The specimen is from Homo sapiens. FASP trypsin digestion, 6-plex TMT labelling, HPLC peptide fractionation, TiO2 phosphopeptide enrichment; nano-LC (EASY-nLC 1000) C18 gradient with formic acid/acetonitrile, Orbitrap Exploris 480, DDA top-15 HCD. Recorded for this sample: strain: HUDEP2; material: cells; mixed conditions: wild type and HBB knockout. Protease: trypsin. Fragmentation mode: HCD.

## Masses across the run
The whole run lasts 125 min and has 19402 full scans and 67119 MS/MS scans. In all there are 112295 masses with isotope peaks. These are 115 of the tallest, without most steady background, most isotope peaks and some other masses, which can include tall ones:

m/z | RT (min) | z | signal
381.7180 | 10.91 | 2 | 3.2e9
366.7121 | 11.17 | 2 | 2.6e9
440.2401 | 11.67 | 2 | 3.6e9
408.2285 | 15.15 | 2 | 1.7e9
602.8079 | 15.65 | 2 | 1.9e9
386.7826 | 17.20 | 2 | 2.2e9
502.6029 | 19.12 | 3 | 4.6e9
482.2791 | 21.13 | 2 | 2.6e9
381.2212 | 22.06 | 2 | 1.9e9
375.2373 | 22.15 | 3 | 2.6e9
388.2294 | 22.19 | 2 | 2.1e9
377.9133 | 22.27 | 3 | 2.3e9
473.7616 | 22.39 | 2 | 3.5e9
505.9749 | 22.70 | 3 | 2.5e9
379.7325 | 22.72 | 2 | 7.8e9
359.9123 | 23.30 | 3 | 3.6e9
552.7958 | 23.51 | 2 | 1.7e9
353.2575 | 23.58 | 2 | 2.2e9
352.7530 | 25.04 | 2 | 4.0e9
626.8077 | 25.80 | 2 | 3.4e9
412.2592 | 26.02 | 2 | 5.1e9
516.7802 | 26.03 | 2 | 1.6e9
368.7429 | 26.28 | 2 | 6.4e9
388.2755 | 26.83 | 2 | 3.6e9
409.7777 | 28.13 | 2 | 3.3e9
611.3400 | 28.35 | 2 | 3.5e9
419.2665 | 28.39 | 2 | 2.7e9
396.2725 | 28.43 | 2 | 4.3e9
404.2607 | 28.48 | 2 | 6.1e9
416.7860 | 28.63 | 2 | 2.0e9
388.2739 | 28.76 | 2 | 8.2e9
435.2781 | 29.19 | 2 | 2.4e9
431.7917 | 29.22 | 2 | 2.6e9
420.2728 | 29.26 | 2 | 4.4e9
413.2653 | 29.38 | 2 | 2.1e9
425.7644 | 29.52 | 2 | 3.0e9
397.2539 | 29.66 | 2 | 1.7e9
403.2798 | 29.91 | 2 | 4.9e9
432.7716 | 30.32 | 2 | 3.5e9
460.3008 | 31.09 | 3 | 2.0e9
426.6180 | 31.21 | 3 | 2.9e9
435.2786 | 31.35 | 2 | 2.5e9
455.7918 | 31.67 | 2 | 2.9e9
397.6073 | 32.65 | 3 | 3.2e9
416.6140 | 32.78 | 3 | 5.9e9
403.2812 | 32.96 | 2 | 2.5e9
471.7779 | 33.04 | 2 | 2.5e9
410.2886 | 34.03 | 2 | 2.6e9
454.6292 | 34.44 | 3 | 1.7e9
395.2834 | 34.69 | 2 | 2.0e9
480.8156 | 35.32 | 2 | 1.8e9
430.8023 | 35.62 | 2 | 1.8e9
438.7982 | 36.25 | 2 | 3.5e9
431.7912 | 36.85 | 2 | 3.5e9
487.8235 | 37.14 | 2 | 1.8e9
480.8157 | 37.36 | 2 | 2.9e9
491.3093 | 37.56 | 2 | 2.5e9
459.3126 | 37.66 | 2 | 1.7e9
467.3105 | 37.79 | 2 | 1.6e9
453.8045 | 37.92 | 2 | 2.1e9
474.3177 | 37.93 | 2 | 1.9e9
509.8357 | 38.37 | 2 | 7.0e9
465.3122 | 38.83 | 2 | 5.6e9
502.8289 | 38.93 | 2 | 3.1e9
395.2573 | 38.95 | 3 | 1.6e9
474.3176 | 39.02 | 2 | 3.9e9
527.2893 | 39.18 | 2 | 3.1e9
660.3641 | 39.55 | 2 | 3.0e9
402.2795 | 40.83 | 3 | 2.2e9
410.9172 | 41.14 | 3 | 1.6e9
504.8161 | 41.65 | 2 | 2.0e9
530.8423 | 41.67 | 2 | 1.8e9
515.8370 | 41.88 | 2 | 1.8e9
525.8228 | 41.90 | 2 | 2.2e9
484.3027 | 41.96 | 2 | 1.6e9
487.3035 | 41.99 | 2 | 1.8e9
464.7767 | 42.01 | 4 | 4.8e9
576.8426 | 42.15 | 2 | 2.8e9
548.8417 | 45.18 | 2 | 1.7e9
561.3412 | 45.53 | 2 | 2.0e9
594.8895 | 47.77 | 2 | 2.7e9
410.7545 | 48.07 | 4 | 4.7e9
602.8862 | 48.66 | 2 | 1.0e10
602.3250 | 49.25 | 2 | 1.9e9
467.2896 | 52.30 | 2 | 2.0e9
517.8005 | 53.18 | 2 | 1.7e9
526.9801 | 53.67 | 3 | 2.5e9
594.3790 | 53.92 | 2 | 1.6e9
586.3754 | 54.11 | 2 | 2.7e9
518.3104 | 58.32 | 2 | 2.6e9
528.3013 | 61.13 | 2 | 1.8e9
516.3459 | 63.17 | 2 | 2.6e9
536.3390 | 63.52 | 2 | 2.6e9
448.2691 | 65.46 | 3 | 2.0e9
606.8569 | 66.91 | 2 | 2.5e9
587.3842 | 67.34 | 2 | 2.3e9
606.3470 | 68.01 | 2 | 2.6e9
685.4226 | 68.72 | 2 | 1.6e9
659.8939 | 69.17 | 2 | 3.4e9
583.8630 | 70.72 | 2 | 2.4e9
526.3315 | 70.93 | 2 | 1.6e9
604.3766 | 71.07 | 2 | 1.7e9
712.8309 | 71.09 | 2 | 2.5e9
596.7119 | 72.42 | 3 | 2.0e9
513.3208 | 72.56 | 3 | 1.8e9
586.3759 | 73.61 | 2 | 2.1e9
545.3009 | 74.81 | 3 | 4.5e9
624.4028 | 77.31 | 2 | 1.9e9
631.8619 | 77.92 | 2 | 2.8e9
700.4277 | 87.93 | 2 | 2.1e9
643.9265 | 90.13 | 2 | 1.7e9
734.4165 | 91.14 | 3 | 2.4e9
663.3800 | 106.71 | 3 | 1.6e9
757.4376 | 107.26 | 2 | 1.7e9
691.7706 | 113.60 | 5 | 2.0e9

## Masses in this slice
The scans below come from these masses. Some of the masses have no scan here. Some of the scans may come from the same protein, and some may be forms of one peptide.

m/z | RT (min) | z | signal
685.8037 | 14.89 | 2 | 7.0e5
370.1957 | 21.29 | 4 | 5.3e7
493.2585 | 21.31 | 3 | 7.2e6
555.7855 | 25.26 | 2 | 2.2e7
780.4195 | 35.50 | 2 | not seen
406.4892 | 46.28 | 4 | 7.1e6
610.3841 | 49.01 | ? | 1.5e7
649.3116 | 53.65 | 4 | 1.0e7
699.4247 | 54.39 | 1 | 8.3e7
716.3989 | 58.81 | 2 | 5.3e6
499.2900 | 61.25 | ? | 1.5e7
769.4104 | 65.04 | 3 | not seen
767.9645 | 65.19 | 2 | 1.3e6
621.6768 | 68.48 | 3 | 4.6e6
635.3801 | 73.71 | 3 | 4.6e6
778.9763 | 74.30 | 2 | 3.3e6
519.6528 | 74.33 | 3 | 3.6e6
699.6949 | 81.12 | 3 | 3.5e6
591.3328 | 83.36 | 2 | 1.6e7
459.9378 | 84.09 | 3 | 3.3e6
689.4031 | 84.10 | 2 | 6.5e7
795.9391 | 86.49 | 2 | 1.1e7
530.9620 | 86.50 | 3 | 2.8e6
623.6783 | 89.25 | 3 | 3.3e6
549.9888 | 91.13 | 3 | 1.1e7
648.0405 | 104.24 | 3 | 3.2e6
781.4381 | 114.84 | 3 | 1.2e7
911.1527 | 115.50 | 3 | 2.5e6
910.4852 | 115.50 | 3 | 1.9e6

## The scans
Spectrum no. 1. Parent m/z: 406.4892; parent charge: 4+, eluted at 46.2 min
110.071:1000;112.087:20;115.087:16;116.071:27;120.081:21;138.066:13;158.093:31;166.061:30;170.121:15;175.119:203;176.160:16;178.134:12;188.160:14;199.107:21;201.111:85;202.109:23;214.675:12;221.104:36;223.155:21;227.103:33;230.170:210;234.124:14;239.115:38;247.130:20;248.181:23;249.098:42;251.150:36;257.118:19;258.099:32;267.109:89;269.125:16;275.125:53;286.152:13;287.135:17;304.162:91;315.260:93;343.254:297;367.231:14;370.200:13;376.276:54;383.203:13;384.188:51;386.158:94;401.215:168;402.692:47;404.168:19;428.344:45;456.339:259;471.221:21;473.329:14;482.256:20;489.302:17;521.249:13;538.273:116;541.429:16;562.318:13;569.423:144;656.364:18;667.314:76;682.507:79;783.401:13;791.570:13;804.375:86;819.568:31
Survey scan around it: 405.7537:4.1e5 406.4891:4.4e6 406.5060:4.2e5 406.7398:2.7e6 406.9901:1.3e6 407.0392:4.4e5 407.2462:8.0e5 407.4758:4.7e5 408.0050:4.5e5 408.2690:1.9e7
Assignments: 175.119 y1 | 304.162 y2 | 401.215 y3 | 201.111 y3 2+ | 538.273 y4 | 667.314 y5 | 804.375 y6 | 402.692 y6 2+ | 471.221 y7 2+ | 343.254 b1 | 456.339 b2 | 569.423 b3 | 682.507 b4 | 819.568 b5 | 158.093 y1-NH3 | 286.152 y2-H2O | 287.135 y2-NH3 | 383.203 y3-H2O | 384.188 y3-NH3 | 521.249 y4-NH3 | 315.260 a1 | 428.344 a2 | 541.429 a3 | 791.570 a5 | 199.107 internal PE-CO | 223.155 internal LH-CO | 227.103 internal PE | 239.115 internal HE-CO | 247.130 internal HH-CO | 249.098 internal HE-H2O | 251.150 internal LH | 267.109 internal HE | 275.125 internal HH | 386.158 internal HHE-H2O | 404.168 internal HHE | 110.071 imm. H | 112.087 imm. R-NH3 | 230.170 tag ion
Possible sequences:
1. (tmt)-LILLHHEHPER, probability 99%

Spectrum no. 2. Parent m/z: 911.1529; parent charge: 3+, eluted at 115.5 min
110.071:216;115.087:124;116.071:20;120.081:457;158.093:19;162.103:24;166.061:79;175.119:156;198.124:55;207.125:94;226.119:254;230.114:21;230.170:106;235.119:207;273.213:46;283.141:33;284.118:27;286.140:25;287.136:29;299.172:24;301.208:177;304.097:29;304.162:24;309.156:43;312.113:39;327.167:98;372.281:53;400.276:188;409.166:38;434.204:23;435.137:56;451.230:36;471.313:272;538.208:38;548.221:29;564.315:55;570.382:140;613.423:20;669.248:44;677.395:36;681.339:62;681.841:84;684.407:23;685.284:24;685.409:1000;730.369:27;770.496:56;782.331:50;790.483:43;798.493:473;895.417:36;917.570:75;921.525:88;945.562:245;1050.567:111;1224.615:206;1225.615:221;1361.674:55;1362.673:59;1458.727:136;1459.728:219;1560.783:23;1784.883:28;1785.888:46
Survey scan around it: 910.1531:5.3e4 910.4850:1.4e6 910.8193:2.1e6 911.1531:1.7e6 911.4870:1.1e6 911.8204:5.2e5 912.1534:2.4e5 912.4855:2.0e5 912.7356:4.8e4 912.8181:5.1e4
Assignments: 175.119 y1 | 304.162 y2 | 451.230 y3 | 226.119 y3 2+ | 564.315 y4 | 677.395 y5 | 790.483 y6 | 921.525 y7 | 1050.567 y8 | 1224.615 y9 | 1361.674 y10 | 681.339 y10 2+ | 1458.727 y11 | 1784.883 y14 | 301.208 b1 | 400.276 b2 | 471.313 b3 | 570.382 b4 | 685.409 b5 | 798.493 b6 | 945.562 b7 | 158.093 y1-NH3 | 287.136 y2-NH3 | 434.204 y3-NH3 | 273.213 a1 | 372.281 a2 | 770.496 a6 | 917.570 a7 | 207.125 internal PH-CO | 230.114 internal QT | 235.119 internal PH | 284.118 internal HC[+71.0371]-CO | 286.140 internal AVD | 304.097 internal C[+71.0371]E | 309.156 internal PQT-H2O | 312.113 internal HC[+71.0371] | 327.167 internal PQT | 409.166 internal PHC[+71.0371] | 435.137 internal C[+71.0371]EM | 538.208 internal PHC[+71.0371]E | 548.221 internal C[+71.0371]EML | 669.248 internal PHC[+71.0371]EM | 782.331 internal PHC[+71.0371]EML | 110.071 imm. H | 120.081 imm. F | 230.170 tag ion | 681.841 y10 2+ iso1 | 1225.615 y9 iso1 | 1362.673 y10 iso1 | 1459.728 y11 iso1 | 1785.888 y14 iso1
Possible sequences:
1. [+229.1629]-AVAVDLFPQTPHC[+71.0371]EMLILFER via the M+2 peak, probability 90%

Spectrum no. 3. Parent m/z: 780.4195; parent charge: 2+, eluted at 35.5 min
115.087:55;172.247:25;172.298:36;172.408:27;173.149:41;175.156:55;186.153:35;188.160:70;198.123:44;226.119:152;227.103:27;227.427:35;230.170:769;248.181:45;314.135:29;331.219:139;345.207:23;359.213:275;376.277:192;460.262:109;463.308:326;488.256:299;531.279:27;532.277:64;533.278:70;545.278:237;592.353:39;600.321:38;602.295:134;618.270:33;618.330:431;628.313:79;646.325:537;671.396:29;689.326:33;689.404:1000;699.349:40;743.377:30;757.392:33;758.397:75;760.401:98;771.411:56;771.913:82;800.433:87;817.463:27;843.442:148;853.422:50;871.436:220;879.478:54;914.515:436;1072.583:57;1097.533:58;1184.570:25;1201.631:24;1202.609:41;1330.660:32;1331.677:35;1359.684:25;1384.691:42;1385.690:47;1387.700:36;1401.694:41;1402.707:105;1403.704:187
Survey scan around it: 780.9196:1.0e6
Assignments: 376.277 y1 | 463.308 y2 | 592.353 y3 | 689.404 y4 | 817.463 y5 | 914.515 y6 | 1072.583 y8 | 1201.631 y9 | 359.213 b1 | 488.256 b2 | 545.278 b3 | 646.325 b4 | 743.377 b5 | 871.436 b6 | 1097.533 b8 | 1184.570 b9 | 671.396 y4-H2O | 800.433 y5-NH3 | 628.313 b4-H2O | 853.422 b6-H2O | 331.219 a1 | 460.262 a2 | 618.330 a4 | 843.442 a6 | 771.411 precursor-H2O 2+ | 771.913 precursor-NH3 2+ | 198.123 internal PQ-CO | 226.119 internal PQ | 227.103 internal PE | 314.135 internal PES | 230.170 tag ion
Possible sequences:
1. (tmt)-EEGTPQPESK(tmt), probability 99%

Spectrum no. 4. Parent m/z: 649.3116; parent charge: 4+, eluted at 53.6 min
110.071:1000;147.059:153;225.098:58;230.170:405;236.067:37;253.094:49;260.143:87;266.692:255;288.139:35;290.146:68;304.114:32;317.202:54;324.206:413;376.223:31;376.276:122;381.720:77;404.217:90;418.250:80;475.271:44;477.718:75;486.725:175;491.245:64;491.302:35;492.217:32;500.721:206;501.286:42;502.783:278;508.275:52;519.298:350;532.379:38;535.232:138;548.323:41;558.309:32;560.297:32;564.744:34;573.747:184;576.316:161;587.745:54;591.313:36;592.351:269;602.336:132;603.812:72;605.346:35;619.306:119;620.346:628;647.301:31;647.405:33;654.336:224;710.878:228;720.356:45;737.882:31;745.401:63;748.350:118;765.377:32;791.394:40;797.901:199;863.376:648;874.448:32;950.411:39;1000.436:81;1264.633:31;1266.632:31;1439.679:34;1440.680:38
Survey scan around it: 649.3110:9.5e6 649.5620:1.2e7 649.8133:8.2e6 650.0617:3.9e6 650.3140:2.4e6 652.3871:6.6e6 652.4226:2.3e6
Assignments: 376.276 y1 | 532.379 y2 | 266.692 y2 2+ | 647.405 y3 | 324.206 y3 2+ | 381.720 y4 2+ | 502.783 y6 2+ | 560.297 y7 2+ | 603.812 y8 2+ | 654.336 y9 2+ | 710.878 y10 2+ | 797.901 y11 2+ | 404.217 b1 | 491.245 b2 | 619.306 b3 | 748.350 b4 | 863.376 b5 | 1000.436 b6 | 500.721 b6 2+ | 587.745 b7 2+ | 745.401 y4-NH3 | 874.448 y5-NH3 | 376.223 a1 | 591.313 a3 | 720.356 a4 | 225.098 internal DH-CO | 253.094 internal DH | 260.143 internal C[+71.0371]L-CO | 288.139 internal C[+71.0371]L | 304.114 internal TSD | 110.071 imm. H | 230.170 tag ion
Possible sequences:
1. [+229.1629]-C[+71.0371]SQEDHC[+71.0371]LTSDLEDDRK[+229.1629], probability 90%

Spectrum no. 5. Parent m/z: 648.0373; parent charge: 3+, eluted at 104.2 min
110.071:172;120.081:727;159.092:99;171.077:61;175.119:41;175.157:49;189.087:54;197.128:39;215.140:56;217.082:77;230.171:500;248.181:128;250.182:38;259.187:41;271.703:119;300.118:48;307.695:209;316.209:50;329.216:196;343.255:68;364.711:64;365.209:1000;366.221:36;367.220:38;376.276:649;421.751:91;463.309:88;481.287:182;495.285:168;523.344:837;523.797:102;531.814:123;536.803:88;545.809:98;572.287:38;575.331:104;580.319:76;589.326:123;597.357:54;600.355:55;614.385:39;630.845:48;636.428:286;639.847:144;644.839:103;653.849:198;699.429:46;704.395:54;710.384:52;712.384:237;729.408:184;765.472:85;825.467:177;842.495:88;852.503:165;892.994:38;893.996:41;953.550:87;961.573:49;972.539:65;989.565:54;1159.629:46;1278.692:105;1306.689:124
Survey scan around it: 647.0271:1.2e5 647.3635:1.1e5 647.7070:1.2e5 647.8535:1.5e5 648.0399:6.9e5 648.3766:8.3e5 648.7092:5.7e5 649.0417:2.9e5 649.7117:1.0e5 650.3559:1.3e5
Assignments: 376.276 y1 | 523.344 y2 | 636.428 y3 | 765.472 y4 | 852.503 y5 | 953.550 y6 | 343.255 b1 | 250.182 b2 2+ | 614.385 b3 | 307.695 b3 2+ | 729.408 b4 | 365.209 b4 2+ | 842.495 b5 | 421.751 b5 2+ | 989.565 b6 | 495.285 b6 2+ | 545.809 b7 2+ | 589.326 b8 2+ | 1306.689 b9 | 653.849 b9 2+ | 710.384 b10 2+ | 597.357 b3-NH3 | 712.384 b4-NH3 | 825.467 b5-NH3 | 972.539 b6-NH3 | 536.803 b7-H2O 2+ | 1159.629 b8-H2O | 580.319 b8-H2O 2+ | 644.839 b9-H2O 2+ | 961.573 a6 | 1278.692 a9 | 171.077 internal TS-H2O | 189.087 internal TS | 217.082 internal SE | 120.081 imm. F | 230.171 tag ion
Possible sequences:
1. (tmt)-IRDDLFTSEIFK(tmt), probability 90%

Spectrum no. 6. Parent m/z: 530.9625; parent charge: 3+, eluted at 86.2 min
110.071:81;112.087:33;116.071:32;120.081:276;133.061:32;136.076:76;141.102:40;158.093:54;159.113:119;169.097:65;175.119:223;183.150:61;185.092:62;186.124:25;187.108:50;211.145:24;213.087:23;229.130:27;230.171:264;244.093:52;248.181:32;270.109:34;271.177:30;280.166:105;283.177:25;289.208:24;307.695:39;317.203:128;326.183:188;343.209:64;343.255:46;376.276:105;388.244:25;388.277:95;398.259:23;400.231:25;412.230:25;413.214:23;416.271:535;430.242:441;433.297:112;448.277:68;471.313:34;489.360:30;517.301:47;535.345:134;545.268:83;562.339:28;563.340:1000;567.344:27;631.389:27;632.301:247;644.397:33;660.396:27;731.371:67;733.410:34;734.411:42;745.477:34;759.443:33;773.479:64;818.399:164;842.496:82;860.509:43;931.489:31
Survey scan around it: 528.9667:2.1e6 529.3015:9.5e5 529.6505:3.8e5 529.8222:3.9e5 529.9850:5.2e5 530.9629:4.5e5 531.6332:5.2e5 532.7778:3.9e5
Assignments: 175.119 y1 | 343.209 y3 | 430.242 y4 | 545.268 y5 | 632.301 y6 | 731.371 y7 | 818.399 y8 | 931.489 y9 | 317.203 b1 | 416.271 b2 | 563.340 b3 | 660.396 b4 | 773.479 b5 | 860.509 b6 | 158.093 y1-NH3 | 229.130 y2-NH3 | 326.183 y3-NH3 | 412.230 y4-H2O | 413.214 y4-NH3 | 398.259 b2-H2O | 842.496 b6-H2O | 289.208 a1 | 388.277 a2 | 535.345 a3 | 745.477 a5 | 141.102 internal PA-CO | 159.113 internal SV-CO | 169.097 internal PA | 183.150 internal PL-CO | 185.092 internal SP | 187.108 internal SV | 211.145 internal PL | 112.087 imm. R-NH3 | 120.081 imm. F | 230.171 tag ion
Possible sequences:
1. (tmt)-SVFPLSVSDSPAR, probability 99%

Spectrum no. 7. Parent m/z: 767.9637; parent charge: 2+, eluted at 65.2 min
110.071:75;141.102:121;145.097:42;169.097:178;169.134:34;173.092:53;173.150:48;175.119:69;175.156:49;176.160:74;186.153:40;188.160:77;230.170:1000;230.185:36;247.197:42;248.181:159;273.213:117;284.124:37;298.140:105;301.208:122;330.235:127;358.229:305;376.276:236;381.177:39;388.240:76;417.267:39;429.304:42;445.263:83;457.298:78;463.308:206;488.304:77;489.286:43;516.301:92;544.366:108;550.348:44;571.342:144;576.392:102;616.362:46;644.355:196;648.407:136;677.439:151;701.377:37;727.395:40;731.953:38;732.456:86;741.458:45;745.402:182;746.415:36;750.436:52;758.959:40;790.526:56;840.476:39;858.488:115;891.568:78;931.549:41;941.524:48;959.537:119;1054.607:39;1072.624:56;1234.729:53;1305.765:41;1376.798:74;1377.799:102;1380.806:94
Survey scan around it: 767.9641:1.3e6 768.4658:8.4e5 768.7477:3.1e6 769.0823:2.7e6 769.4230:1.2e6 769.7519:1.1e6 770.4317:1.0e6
Assignments: 376.276 y1 | 463.308 y2 | 576.392 y3 | 677.439 y4 | 790.526 y5 | 891.568 y6 | 1234.729 y10 | 301.208 b1 | 388.240 b2 | 445.263 b3 | 516.301 b4 | 644.355 b5 | 745.402 b6 | 858.488 b7 | 959.537 b8 | 1072.624 b9 | 727.395 b6-H2O | 840.476 b7-H2O | 941.524 b8-H2O | 1054.607 b9-H2O | 273.213 a1 | 417.267 a3 | 488.304 a4 | 616.362 a5 | 758.959 precursor-H2O 2+ | 230.170 tag ion
Possible sequences:
1. (tmt)-ASGAQTLTLSK(tmt), probability 99%

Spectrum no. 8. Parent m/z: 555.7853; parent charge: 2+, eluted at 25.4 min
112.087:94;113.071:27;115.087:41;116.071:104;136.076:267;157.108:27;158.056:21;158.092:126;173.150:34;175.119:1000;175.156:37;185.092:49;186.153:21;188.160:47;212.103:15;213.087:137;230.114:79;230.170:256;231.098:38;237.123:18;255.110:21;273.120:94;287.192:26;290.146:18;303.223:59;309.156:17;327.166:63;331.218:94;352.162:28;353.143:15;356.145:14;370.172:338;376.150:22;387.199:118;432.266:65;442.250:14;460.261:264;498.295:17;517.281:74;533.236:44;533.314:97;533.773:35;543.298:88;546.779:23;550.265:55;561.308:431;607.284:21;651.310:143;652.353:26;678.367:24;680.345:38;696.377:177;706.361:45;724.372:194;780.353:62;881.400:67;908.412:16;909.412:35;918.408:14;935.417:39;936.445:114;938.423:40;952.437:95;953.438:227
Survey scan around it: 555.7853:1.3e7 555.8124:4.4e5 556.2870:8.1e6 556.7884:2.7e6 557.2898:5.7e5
Assignments: 175.119 y1 | 290.146 y2 | 387.199 y3 | 550.265 y4 | 651.310 y5 | 780.353 y6 | 331.218 b1 | 460.261 b2 | 561.308 b3 | 724.372 b4 | 936.445 b6 | 157.108 y1-H2O | 158.092 y1-NH3 | 273.120 y2-NH3 | 370.172 y3-NH3 | 533.236 y4-NH3 | 442.250 b2-H2O | 543.298 b3-H2O | 706.361 b4-H2O | 303.223 a1 | 432.266 a2 | 533.314 a3 | 696.377 a4 | 546.779 precursor-H2O 2+ | 185.092 internal PD-CO | 213.087 internal PD | 231.098 internal ET | 376.150 internal YPD | 112.087 imm. R-NH3 | 136.076 imm. Y | 230.170 tag ion
Possible sequences:
1. (tmt)-TETYPDR, probability 99%

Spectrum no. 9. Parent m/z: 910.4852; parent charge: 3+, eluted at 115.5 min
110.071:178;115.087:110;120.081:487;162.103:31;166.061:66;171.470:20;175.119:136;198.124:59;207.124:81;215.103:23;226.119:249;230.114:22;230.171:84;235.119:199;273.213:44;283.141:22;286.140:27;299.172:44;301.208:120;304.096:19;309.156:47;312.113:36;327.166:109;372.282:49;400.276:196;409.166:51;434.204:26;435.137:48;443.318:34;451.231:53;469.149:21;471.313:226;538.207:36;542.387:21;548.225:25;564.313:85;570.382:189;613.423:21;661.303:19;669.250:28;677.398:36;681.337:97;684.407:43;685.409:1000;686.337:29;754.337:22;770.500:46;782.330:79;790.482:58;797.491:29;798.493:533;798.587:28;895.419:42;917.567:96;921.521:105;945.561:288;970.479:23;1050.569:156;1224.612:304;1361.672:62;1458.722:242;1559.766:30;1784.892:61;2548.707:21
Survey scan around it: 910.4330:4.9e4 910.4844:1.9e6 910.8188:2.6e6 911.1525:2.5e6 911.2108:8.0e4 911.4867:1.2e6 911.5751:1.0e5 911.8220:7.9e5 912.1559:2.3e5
Assignments: 175.119 y1 | 451.231 y3 | 226.119 y3 2+ | 564.313 y4 | 677.398 y5 | 790.482 y6 | 921.521 y7 | 1050.569 y8 | 1224.612 y9 | 1361.672 y10 | 681.337 y10 2+ | 1458.722 y11 | 1559.766 y12 | 1784.892 y14 | 301.208 b1 | 400.276 b2 | 471.313 b3 | 570.382 b4 | 685.409 b5 | 798.493 b6 | 945.561 b7 | 970.479 b15 2+ | 434.204 y3-NH3 | 273.213 a1 | 372.282 a2 | 443.318 a3 | 542.387 a4 | 770.500 a6 | 917.567 a7 | 207.124 internal PH-CO | 215.103 internal VD | 230.114 internal QT | 235.119 internal PH | 286.140 internal AVD | 304.096 internal C[+71.0371]E | 309.156 internal PQT-H2O | 312.113 internal HC[+71.0371] | 327.166 internal PQT | 409.166 internal PHC[+71.0371] | 435.137 internal C[+71.0371]EM | 538.207 internal PHC[+71.0371]E | 669.250 internal PHC[+71.0371]EM | 782.330 internal PHC[+71.0371]EML | 110.071 imm. H | 120.081 imm. F | 230.171 tag ion
Possible sequences:
1. [+229.1629]-AVAVDLFPQTPHC[+71.0371]EMLILFER, probability 90%

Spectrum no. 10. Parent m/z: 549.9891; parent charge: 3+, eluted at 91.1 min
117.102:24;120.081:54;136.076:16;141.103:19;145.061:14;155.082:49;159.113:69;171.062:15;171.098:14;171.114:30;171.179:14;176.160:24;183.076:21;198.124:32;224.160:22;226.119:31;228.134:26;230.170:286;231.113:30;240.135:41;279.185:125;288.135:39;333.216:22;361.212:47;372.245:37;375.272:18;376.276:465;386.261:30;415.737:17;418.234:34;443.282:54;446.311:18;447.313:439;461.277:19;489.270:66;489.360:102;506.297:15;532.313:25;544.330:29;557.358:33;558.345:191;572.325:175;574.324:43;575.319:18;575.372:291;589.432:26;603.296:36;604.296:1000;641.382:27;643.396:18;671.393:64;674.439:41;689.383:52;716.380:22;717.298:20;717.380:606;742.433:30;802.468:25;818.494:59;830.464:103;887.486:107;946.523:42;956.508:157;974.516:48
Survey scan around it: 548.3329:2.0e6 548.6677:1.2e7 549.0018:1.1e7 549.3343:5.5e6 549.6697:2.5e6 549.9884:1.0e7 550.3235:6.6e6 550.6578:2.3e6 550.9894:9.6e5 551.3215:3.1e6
Assignments: 376.276 y1 | 447.313 y2 | 224.160 y2 2+ | 575.372 y3 | 674.439 y4 | 818.494 y6 | 361.212 b1 | 418.234 b2 | 489.270 b3 | 604.296 b4 | 717.380 b5 | 830.464 b6 | 887.486 b7 | 974.516 b8 | 557.358 y3-H2O | 558.345 y3-NH3 | 956.508 b8-H2O | 333.216 a1 | 461.277 a3 | 689.383 a5 | 802.468 a6 | 946.523 a8 | 145.061 internal GS | 171.114 internal LG | 228.134 internal VQ | 230.170 tag ion
Possible sequences:
1. (tmt)-MGADLLGSVQAK(tmt), probability 99%

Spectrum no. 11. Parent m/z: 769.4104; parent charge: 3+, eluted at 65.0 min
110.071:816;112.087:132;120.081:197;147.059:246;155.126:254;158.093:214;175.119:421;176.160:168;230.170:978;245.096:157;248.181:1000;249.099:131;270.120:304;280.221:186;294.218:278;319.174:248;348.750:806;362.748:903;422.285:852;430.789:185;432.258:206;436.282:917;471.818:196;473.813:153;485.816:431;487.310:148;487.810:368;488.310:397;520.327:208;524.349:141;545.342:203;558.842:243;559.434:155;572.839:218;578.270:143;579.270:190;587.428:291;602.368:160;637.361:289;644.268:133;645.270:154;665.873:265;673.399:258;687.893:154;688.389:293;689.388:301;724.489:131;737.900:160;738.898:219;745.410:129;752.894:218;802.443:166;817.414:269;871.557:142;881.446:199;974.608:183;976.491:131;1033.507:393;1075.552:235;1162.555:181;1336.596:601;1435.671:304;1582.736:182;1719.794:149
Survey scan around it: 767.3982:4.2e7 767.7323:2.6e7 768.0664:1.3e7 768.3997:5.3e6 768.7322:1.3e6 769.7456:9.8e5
Assignments: 175.119 y1 | 319.174 y3 | 432.258 y4 | 545.342 y5 | 673.399 y6 | 802.443 y7 | 976.491 y8 | 1033.507 y9 | 1162.555 y10 | 1336.596 y11 | 1435.671 y12 | 1582.736 y13 | 1719.794 y14 | 587.428 b1 | 294.218 b1 2+ | 724.489 b2 | 362.748 b2 2+ | 871.557 b3 | 436.282 b3 2+ | 485.816 b4 2+ | 572.839 b5 2+ | 637.361 b6 2+ | 665.873 b7 2+ | 752.894 b8 2+ | 817.414 b9 2+ | 881.446 b10 2+ | 158.093 y1-NH3 | 559.434 a1 | 110.071 imm. H | 112.087 imm. R-NH3 | 120.081 imm. F | 230.170 tag ion
Possible sequences:
1. [+229.1629]-K[+229.1629]HFVC[+71.0371]EGC[+71.0371]EQLLSGR, probability 90%

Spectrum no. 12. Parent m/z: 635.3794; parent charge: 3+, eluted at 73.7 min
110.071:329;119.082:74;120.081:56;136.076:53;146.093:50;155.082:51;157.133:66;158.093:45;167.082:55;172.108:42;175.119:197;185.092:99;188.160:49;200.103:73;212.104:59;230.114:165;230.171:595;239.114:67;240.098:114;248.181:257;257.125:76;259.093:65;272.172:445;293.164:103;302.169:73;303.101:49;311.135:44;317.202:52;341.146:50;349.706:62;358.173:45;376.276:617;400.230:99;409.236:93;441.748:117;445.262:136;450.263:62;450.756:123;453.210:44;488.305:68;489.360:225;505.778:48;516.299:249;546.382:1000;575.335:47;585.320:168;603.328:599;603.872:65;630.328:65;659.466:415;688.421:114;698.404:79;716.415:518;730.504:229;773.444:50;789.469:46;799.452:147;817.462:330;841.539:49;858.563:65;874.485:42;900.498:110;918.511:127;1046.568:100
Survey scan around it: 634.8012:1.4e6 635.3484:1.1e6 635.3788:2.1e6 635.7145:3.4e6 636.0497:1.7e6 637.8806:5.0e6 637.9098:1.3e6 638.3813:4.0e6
Assignments: 376.276 y1 | 489.360 y2 | 546.382 y3 | 659.466 y4 | 730.504 y5 | 858.563 y6 | 317.202 b1 | 445.262 b2 | 516.299 b3 | 603.328 b4 | 716.415 b5 | 817.462 b6 | 918.511 b7 | 1046.568 b8 | 841.539 y6-NH3 | 585.320 b4-H2O | 698.404 b5-H2O | 799.452 b6-H2O | 900.498 b7-H2O | 488.305 a3 | 575.335 a4 | 688.421 a5 | 789.469 a6 | 172.108 internal QA-CO | 200.103 internal QA | 212.104 internal TQ-H2O | 230.114 internal TQ | 257.125 internal QQ | 302.169 internal SLT | 358.173 internal TQQ | 230.171 tag ion
Possible sequences:
1. (tmt)-SQASLTTQQAIGLK(tmt), probability 99%

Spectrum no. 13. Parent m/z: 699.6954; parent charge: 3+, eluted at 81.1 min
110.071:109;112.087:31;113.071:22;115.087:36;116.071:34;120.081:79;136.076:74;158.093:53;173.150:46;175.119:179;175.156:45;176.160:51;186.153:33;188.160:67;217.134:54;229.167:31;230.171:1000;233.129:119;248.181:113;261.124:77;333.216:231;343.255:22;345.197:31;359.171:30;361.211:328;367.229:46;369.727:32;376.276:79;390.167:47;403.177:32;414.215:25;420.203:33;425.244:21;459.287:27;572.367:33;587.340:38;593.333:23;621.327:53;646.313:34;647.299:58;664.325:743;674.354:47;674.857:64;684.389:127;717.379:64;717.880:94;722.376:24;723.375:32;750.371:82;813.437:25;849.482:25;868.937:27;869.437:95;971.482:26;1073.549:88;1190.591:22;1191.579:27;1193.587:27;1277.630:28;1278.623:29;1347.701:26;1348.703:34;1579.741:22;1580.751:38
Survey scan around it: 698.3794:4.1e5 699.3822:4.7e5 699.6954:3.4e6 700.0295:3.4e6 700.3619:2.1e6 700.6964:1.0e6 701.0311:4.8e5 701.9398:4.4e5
Assignments: 175.119 y1 | 420.203 y4 | 664.325 y6 | 1347.701 y10 | 674.354 y10 2+ | 868.937 y13 2+ | 361.211 b1 | 621.327 b3 | 750.371 b4 | 717.379 b8 2+ | 158.093 y1-NH3 | 403.177 y4-NH3 | 647.299 y6-NH3 | 333.216 a1 | 593.333 a3 | 722.376 a4 | 233.129 internal PY-CO | 261.124 internal PY | 359.171 internal PFGG | 390.167 internal PYE | 684.389 internal PNK(tmt)D | 112.087 imm. R-NH3 | 120.081 imm. F | 136.076 imm. Y | 230.171 tag ion | 674.857 y10 2+ iso1 | 717.880 b8 2+ iso1 | 1348.703 y10 iso1
Possible sequences:
1. (tmt)-MPYEPNK(tmt)DPFGGMR, probability 90%

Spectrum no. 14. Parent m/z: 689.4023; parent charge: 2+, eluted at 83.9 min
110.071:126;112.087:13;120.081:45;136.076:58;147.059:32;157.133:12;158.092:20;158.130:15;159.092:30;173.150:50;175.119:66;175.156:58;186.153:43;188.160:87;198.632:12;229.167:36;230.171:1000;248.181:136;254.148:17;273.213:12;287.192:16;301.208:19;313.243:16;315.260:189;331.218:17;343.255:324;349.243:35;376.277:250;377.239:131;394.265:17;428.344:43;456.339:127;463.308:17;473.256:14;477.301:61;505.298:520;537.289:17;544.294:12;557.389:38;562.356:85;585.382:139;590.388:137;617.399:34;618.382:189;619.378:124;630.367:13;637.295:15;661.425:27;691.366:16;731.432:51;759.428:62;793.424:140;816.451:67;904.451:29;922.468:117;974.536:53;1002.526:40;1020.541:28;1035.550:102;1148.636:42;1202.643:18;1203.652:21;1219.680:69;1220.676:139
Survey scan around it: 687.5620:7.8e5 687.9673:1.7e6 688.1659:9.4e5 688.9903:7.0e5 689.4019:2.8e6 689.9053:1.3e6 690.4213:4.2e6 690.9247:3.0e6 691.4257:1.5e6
Assignments: 376.277 y1 | 562.356 y2 | 619.378 y3 | 793.424 y4 | 922.468 y5 | 1035.550 y6 | 343.255 b1 | 456.339 b2 | 585.382 b3 | 759.428 b4 | 816.451 b5 | 1002.526 b6 | 904.451 y5-H2O | 315.260 a1 | 428.344 a2 | 557.389 a3 | 731.432 a4 | 974.536 a6 | 159.092 imm. W | 230.171 tag ion
Possible sequences:
1. [+229.1629]-LIEC[+71.0371]GWK[+229.1629], probability 90%

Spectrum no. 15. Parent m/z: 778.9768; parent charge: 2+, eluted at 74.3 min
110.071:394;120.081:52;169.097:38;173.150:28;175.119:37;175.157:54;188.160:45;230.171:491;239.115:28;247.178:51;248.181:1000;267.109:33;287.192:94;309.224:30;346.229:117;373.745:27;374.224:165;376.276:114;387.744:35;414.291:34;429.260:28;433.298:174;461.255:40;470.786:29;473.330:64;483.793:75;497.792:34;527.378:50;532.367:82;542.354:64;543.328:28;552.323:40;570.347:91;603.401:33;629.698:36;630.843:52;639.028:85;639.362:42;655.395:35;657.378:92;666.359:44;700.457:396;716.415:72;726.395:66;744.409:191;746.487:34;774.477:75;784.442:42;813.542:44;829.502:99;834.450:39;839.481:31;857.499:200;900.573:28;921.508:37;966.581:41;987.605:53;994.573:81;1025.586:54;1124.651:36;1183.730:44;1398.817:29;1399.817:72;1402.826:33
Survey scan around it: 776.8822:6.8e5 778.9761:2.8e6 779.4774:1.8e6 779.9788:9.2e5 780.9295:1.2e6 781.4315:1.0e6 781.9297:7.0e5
Assignments: 376.276 y1 | 433.298 y2 | 532.367 y3 | 603.401 y4 | 700.457 y5 | 813.542 y6 | 900.573 y7 | 987.605 y8 | 1183.730 y10 | 287.192 b1 | 374.224 b2 | 570.347 b4 | 657.378 b5 | 744.409 b6 | 857.499 b7 | 1025.586 b9 | 1124.651 b10 | 639.362 b5-H2O | 726.395 b6-H2O | 839.481 b7-H2O | 346.229 a2 | 542.354 a4 | 716.415 a6 | 829.502 a7 | 230.171 tag ion
Possible sequences:
1. (tmt)-GSPVSSLPAVGK(tmt), probability 99%

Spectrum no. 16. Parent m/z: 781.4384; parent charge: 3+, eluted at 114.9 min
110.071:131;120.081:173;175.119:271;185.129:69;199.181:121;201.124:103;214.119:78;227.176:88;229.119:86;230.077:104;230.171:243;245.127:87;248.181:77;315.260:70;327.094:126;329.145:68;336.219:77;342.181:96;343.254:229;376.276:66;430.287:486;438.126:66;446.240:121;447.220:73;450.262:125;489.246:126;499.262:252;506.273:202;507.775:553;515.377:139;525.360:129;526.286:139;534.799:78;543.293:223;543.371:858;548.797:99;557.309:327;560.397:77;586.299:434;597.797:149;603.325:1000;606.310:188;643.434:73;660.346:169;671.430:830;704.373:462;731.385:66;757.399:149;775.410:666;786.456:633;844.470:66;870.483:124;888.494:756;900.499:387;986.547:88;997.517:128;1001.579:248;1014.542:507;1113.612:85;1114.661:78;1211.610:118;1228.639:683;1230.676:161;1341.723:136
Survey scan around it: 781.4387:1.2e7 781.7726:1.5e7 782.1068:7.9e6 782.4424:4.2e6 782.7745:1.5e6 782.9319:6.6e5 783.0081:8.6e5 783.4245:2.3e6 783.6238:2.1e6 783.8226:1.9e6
Assignments: 175.119 y1 | 506.273 y4 | 603.325 y5 | 704.373 y6 | 775.410 y7 | 888.494 y8 | 1001.579 y9 | 1114.661 y10 | 343.254 b1 | 430.287 b2 | 543.371 b3 | 671.430 b4 | 786.456 b5 | 900.499 b6 | 1014.542 b7 | 1113.612 b8 | 1228.639 b9 | 1341.723 b10 | 245.127 y2-NH3 | 489.246 y4-NH3 | 586.299 y5-NH3 | 757.399 y7-H2O | 870.483 y8-H2O | 525.360 b3-H2O | 997.517 b7-NH3 | 1211.610 b9-NH3 | 315.260 a1 | 515.377 a3 | 643.434 a4 | 986.547 a7 | 185.129 internal LA | 199.181 internal LI-CO | 201.124 internal SI | 214.119 internal NV | 227.176 internal LI | 229.119 internal DL | 230.077 internal DN | 329.145 internal NVD | 342.181 internal PPF | 120.081 imm. F | 230.171 tag ion
Possible sequences:
1. (tmt)-LSIQDNNVDLILATPPFSR, probability 99%

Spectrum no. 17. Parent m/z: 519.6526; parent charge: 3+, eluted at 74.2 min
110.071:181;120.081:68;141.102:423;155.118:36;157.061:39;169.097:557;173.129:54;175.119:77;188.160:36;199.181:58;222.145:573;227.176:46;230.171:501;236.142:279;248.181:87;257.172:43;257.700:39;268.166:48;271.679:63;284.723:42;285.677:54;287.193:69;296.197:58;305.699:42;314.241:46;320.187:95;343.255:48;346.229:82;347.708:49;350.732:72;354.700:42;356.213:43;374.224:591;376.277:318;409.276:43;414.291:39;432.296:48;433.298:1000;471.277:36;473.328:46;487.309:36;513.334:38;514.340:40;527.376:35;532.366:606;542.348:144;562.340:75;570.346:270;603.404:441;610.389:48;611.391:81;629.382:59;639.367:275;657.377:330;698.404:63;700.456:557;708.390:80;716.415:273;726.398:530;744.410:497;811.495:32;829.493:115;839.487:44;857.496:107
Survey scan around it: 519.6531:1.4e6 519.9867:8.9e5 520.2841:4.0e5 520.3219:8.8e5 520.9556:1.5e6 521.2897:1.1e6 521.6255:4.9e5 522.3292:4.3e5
Same neutral mass as scan 15, at another charge and at about the same time. Recurring here: that scan's b5, b6, b7, y1, y2, y3, y4 and y5.
Assignments: 376.277 y1 | 433.298 y2 | 532.366 y3 | 603.404 y4 | 700.456 y5 | 350.732 y5 2+ | 287.193 b1 | 374.224 b2 | 471.277 b3 | 570.346 b4 | 657.377 b5 | 744.410 b6 | 857.496 b7 | 356.213 b2-H2O | 639.367 b5-H2O | 726.398 b6-H2O | 839.487 b7-H2O | 346.229 a2 | 542.348 a4 | 629.382 a5 | 716.415 a6 | 829.493 a7 | 141.102 internal PA-CO | 169.097 internal PA | 268.166 internal PAV | 230.171 tag ion
Possible sequences:
1. (tmt)-GSPVSSLPAVGK(tmt), probability 99%

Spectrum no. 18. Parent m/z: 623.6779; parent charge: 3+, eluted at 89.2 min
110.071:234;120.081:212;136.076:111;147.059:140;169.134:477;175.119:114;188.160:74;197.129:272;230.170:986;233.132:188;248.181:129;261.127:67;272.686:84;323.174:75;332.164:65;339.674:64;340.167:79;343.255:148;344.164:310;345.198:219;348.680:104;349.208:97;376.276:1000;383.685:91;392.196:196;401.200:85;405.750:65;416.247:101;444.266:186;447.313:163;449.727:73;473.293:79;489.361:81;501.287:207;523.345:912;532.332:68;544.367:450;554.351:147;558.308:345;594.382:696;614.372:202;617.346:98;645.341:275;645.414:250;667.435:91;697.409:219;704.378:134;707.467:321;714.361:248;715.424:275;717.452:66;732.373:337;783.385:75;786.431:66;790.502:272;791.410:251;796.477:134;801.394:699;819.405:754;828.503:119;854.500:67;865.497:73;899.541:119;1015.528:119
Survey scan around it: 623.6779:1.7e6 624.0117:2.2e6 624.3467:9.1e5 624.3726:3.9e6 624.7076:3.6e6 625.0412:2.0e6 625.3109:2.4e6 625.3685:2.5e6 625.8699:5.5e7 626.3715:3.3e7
Assignments: 376.276 y1 | 523.345 y2 | 594.382 y3 | 707.467 y4 | 854.500 y5 | 345.198 b1 | 444.266 b2 | 558.308 b3 | 645.341 b4 | 732.373 b5 | 819.405 b6 | 1015.528 b8 | 790.502 y5-CH4SO | 704.378 y11-H2O 2+ | 714.361 b5-H2O | 801.394 b6-H2O | 617.346 a4 | 791.410 a6 | 169.134 internal PV-CO | 197.129 internal PV | 233.132 internal M(ox)L-CO | 261.127 internal M(ox)L | 332.164 internal M(ox)LA | 344.164 internal PVM(ox) | 120.081 imm. F | 230.170 tag ion
Possible sequences:
1. (tmt)-DVNSSSPVM(ox)LAFK(tmt), probability 99%
Looks chimeric with: (tmt)-DGVLTLANNVTPAK(tmt), charge 3, m/z 624.37; its peaks: 447.313 y2 | 501.287 b3 | 544.367 y3 | 614.372 b4 | 645.414 y4 | 715.424 b5 | 828.503 b6 | 899.541 b7

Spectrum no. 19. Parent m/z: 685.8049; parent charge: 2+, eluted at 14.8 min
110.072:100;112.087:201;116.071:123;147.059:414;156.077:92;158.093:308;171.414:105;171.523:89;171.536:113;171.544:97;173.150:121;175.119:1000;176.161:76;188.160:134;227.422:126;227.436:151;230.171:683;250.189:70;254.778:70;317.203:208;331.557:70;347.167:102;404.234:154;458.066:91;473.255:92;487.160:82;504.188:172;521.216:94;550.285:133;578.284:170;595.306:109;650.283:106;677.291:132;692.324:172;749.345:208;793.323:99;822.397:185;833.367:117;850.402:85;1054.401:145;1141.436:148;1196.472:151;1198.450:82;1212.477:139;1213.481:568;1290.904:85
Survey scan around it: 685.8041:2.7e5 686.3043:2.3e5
Assignments: 175.119 y1 | 347.167 y3 | 521.216 y4 | 793.323 y7 | 1054.401 y9 | 317.203 b1 | 404.234 b2 | 578.284 b3 | 692.324 b4 | 749.345 b5 | 850.402 b6 | 1196.472 b9 | 158.093 y1-NH3 | 504.188 y4-NH3 | 833.367 b6-NH3 | 550.285 a3 | 822.397 a6 | 677.291 precursor-NH3 2+ | 112.087 imm. R-NH3 | 230.171 tag ion
Possible sequences:
1. [+229.1629]-SSC[+71.0371]NGTC[+71.0371]GDR, probability 90%

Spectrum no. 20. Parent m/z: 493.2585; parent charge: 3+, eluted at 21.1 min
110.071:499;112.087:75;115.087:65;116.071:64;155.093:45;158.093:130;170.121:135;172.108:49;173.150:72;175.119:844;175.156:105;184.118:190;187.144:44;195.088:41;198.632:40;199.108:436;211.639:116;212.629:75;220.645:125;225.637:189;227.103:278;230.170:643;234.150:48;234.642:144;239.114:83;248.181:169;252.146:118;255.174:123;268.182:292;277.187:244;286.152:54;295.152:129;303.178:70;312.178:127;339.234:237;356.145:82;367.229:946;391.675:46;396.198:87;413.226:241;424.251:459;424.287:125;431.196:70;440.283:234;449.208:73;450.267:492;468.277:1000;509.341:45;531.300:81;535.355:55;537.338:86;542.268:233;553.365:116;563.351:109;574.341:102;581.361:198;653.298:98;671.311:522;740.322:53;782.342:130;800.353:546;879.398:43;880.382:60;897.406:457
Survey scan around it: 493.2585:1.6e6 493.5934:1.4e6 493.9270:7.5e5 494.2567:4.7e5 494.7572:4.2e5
Assignments: 175.119 y1 | 312.178 y2 | 413.226 y3 | 542.268 y4 | 671.311 y5 | 800.353 y6 | 897.406 y7 | 449.208 y7 2+ | 367.229 b1 | 184.118 b1 2+ | 468.277 b2 | 234.642 b2 2+ | 581.361 b3 | 158.093 y1-NH3 | 295.152 y2-NH3 | 396.198 y3-NH3 | 653.298 y5-H2O | 782.342 y6-H2O | 391.675 y6-H2O 2+ | 879.398 y7-H2O | 880.382 y7-NH3 | 450.267 b2-H2O | 225.637 b2-H2O 2+ | 563.351 b3-H2O | 339.234 a1 | 440.283 a2 | 553.365 a3 | 199.108 internal PE-CO | 227.103 internal PE | 239.114 internal TH | 356.145 internal PEE | 110.071 imm. H | 112.087 imm. R-NH3 | 230.170 tag ion
Possible sequences:
1. (tmt)-HTIPEEETHR, probability 99%

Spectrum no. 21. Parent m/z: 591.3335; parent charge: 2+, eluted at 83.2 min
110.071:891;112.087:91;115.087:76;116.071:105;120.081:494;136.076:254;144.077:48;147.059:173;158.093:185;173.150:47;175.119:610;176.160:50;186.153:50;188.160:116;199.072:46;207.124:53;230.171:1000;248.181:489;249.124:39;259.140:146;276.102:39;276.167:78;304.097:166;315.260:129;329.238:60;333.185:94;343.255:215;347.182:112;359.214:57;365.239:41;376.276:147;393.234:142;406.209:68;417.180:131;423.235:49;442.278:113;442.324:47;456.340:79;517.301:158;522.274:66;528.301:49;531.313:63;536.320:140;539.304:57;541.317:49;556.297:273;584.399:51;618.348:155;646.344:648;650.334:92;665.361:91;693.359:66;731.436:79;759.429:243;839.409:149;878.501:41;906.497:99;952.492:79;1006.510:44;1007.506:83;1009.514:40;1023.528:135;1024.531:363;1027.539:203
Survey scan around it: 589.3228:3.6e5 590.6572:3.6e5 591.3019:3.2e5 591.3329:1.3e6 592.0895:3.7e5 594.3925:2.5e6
Assignments: 175.119 y1 | 276.167 y2 | 423.235 y3 | 536.320 y4 | 665.361 y5 | 333.185 y5 2+ | 839.409 y6 | 343.255 b1 | 517.301 b2 | 646.344 b3 | 759.429 b4 | 906.497 b5 | 158.093 y1-NH3 | 259.140 y2-NH3 | 406.209 y3-NH3 | 315.260 a1 | 618.348 a3 | 731.436 a4 | 878.501 a5 | 417.180 internal C[+71.0371]EI | 112.087 imm. R-NH3 | 120.081 imm. F | 230.171 tag ion
Possible sequences:
1. [+229.1629]-LC[+71.0371]EIFTR, probability 90%

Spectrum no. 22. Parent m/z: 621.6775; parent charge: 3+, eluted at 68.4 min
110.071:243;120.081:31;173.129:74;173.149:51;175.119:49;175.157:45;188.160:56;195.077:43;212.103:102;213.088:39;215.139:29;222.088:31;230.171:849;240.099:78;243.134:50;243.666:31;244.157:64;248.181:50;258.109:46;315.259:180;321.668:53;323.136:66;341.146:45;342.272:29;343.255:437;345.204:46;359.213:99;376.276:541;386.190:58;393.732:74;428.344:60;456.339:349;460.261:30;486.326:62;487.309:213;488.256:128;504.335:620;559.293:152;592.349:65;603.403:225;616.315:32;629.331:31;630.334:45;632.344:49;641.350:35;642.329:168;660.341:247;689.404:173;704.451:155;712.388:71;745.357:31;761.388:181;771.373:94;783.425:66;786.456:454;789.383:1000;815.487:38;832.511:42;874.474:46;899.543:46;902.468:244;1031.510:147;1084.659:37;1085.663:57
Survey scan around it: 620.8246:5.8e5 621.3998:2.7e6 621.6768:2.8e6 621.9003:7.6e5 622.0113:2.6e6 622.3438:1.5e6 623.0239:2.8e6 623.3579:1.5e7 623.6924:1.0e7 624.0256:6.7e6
Assignments: 376.276 y1 | 504.335 y2 | 603.403 y3 | 704.451 y4 | 832.511 y5 | 359.213 b1 | 488.256 b2 | 559.293 b3 | 660.341 b4 | 789.383 b5 | 902.468 b6 | 1031.510 b7 | 486.326 y2-H2O | 487.309 y2-NH3 | 244.157 y2-NH3 2+ | 815.487 y5-NH3 | 642.329 b4-H2O | 771.373 b5-H2O | 460.261 a2 | 632.344 a4 | 761.388 a5 | 874.474 a6 | 215.139 internal EI-CO | 240.099 internal EQ-H2O | 243.134 internal EI | 258.109 internal EQ | 230.171 tag ion
Possible sequences:
1. (tmt)-EEATEIEQTVQK(tmt), probability 99%

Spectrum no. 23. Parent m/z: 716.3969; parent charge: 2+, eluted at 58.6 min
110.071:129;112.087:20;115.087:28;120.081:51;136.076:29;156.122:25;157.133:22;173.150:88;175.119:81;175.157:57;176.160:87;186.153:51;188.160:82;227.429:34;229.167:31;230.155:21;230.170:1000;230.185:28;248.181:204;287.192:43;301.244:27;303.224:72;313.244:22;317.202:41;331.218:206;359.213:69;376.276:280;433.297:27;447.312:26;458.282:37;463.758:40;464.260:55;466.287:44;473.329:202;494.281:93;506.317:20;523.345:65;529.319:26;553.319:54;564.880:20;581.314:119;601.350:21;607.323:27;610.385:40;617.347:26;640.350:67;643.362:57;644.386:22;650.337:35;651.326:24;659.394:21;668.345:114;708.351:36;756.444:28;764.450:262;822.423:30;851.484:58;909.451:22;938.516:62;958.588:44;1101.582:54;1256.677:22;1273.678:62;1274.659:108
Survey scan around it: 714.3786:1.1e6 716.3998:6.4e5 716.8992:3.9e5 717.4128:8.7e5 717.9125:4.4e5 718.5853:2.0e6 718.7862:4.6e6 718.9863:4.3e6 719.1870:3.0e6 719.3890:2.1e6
Assignments: 376.276 y1 | 523.345 y2 | 764.450 y5 | 851.484 y6 | 938.516 y7 | 1101.582 y8 | 331.218 b1 | 494.281 b2 | 581.314 b3 | 668.345 b4 | 822.423 b6 | 909.451 b7 | 506.317 y2-NH3 | 650.337 b4-H2O | 303.224 a1 | 466.287 a2 | 553.319 a3 | 640.350 a4 | 120.081 imm. F | 136.076 imm. Y | 230.170 tag ion
Possible sequences:
1. (tmt)-TYSSPGSFK(tmt), probability 99%

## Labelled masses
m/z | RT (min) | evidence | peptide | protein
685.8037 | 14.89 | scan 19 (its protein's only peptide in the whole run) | [+229.1629]-SSC[+71.0371]NGTC[+71.0371]GDR | STK17B (rests on one peptide)
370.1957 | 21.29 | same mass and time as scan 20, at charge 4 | (tmt)-HTIPEEETHR | UNC13D
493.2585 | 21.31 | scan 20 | (tmt)-HTIPEEETHR | UNC13D
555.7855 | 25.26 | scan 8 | (tmt)-TETYPDR | UNC13D
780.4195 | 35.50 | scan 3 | (tmt)-EEGTPQPESK(tmt) | ARID1B
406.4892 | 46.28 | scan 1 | (tmt)-LILLHHEHPER | ARID1B
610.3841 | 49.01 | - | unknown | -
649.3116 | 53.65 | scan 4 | [+229.1629]-C[+71.0371]SQEDHC[+71.0371]LTSDLEDDRK[+229.1629] | LMCD1
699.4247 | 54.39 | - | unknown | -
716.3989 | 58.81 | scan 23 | (tmt)-TYSSPGSFK(tmt) | ZCCHC7
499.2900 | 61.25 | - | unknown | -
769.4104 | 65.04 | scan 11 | [+229.1629]-K[+229.1629]HFVC[+71.0371]EGC[+71.0371]EQLLSGR | LMCD1
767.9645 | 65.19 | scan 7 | (tmt)-ASGAQTLTLSK(tmt) | CLASP1
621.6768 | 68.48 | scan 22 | (tmt)-EEATEIEQTVQK(tmt) | POLL
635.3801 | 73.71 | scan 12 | (tmt)-SQASLTTQQAIGLK(tmt) | POLL
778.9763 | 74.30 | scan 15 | (tmt)-GSPVSSLPAVGK(tmt) | ARID1B
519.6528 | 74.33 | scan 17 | (tmt)-GSPVSSLPAVGK(tmt) | ARID1B
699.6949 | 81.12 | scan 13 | (tmt)-MPYEPNK(tmt)DPFGGMR | ARID1B
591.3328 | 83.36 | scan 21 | [+229.1629]-LC[+71.0371]EIFTR | CLASP1 (or a close relative)
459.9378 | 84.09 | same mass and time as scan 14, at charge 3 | [+229.1629]-LIEC[+71.0371]GWK[+229.1629] | ENY2
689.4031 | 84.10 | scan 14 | [+229.1629]-LIEC[+71.0371]GWK[+229.1629] | ENY2
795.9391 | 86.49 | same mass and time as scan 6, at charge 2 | (tmt)-SVFPLSVSDSPAR | UNC13D
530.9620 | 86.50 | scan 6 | (tmt)-SVFPLSVSDSPAR | UNC13D
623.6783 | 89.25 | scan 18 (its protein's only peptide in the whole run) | (tmt)-DVNSSSPVM(ox)LAFK(tmt) | TSNAX (rests on one peptide)
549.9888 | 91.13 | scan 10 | (tmt)-MGADLLGSVQAK(tmt) | CLASP1 (or a close relative)
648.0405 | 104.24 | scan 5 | (tmt)-IRDDLFTSEIFK(tmt) | TRMT2A
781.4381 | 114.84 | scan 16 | (tmt)-LSIQDNNVDLILATPPFSR | ARID1B (or a close relative)
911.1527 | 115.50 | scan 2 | [+229.1629]-AVAVDLFPQTPHC[+71.0371]EMLILFER via the M+2 peak | TRMT2A
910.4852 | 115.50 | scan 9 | [+229.1629]-AVAVDLFPQTPHC[+71.0371]EMLILFER | TRMT2A

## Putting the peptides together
- Scans 1, 3, 13, 15, 16 and 17: 5 peptides of AT-rich interactive domain-containing protein 1B (ARID1B, Q8NFD5). These scans cover residues 1104-1113, 1154-1165, 1343-1356, 2048-2058 and 2159-2177 of its 2319 residues. 1 of the peptides could also come from a close relative.
- Scans 2, 5 and 9: 2 peptides of tRNA (uracil-5-)-methyltransferase homolog A (TRMT2A, Q8IZ69). These scans cover residues 63-74 and 568-588 of its 625 residues.
- Scans 4 and 11: 2 peptides of LIM and cysteine-rich domains protein 1 (LMCD1, Q9NZU5). These scans cover residues 52-68 and 331-345 of its 365 residues.
- Scans 6, 8 and 20: 3 peptides of Protein unc-13 homolog D (UNC13D, Q70J99). These scans cover residues 163-172, 267-273 and 415-427 of its 1090 residues.
- Scans 7, 10 and 21: 3 peptides of CLIP-associating protein 1 (CLASP1, Q7Z460). These scans cover residues 157-167, 897-903 and 947-958 of its 1538 residues. 2 of the peptides could also come from a close relative.
- Scans 12 and 22: 2 peptides of DNA polymerase lambda (POLL, Q9UGP5). These scans cover residues 365-378 and 390-401 of its 575 residues.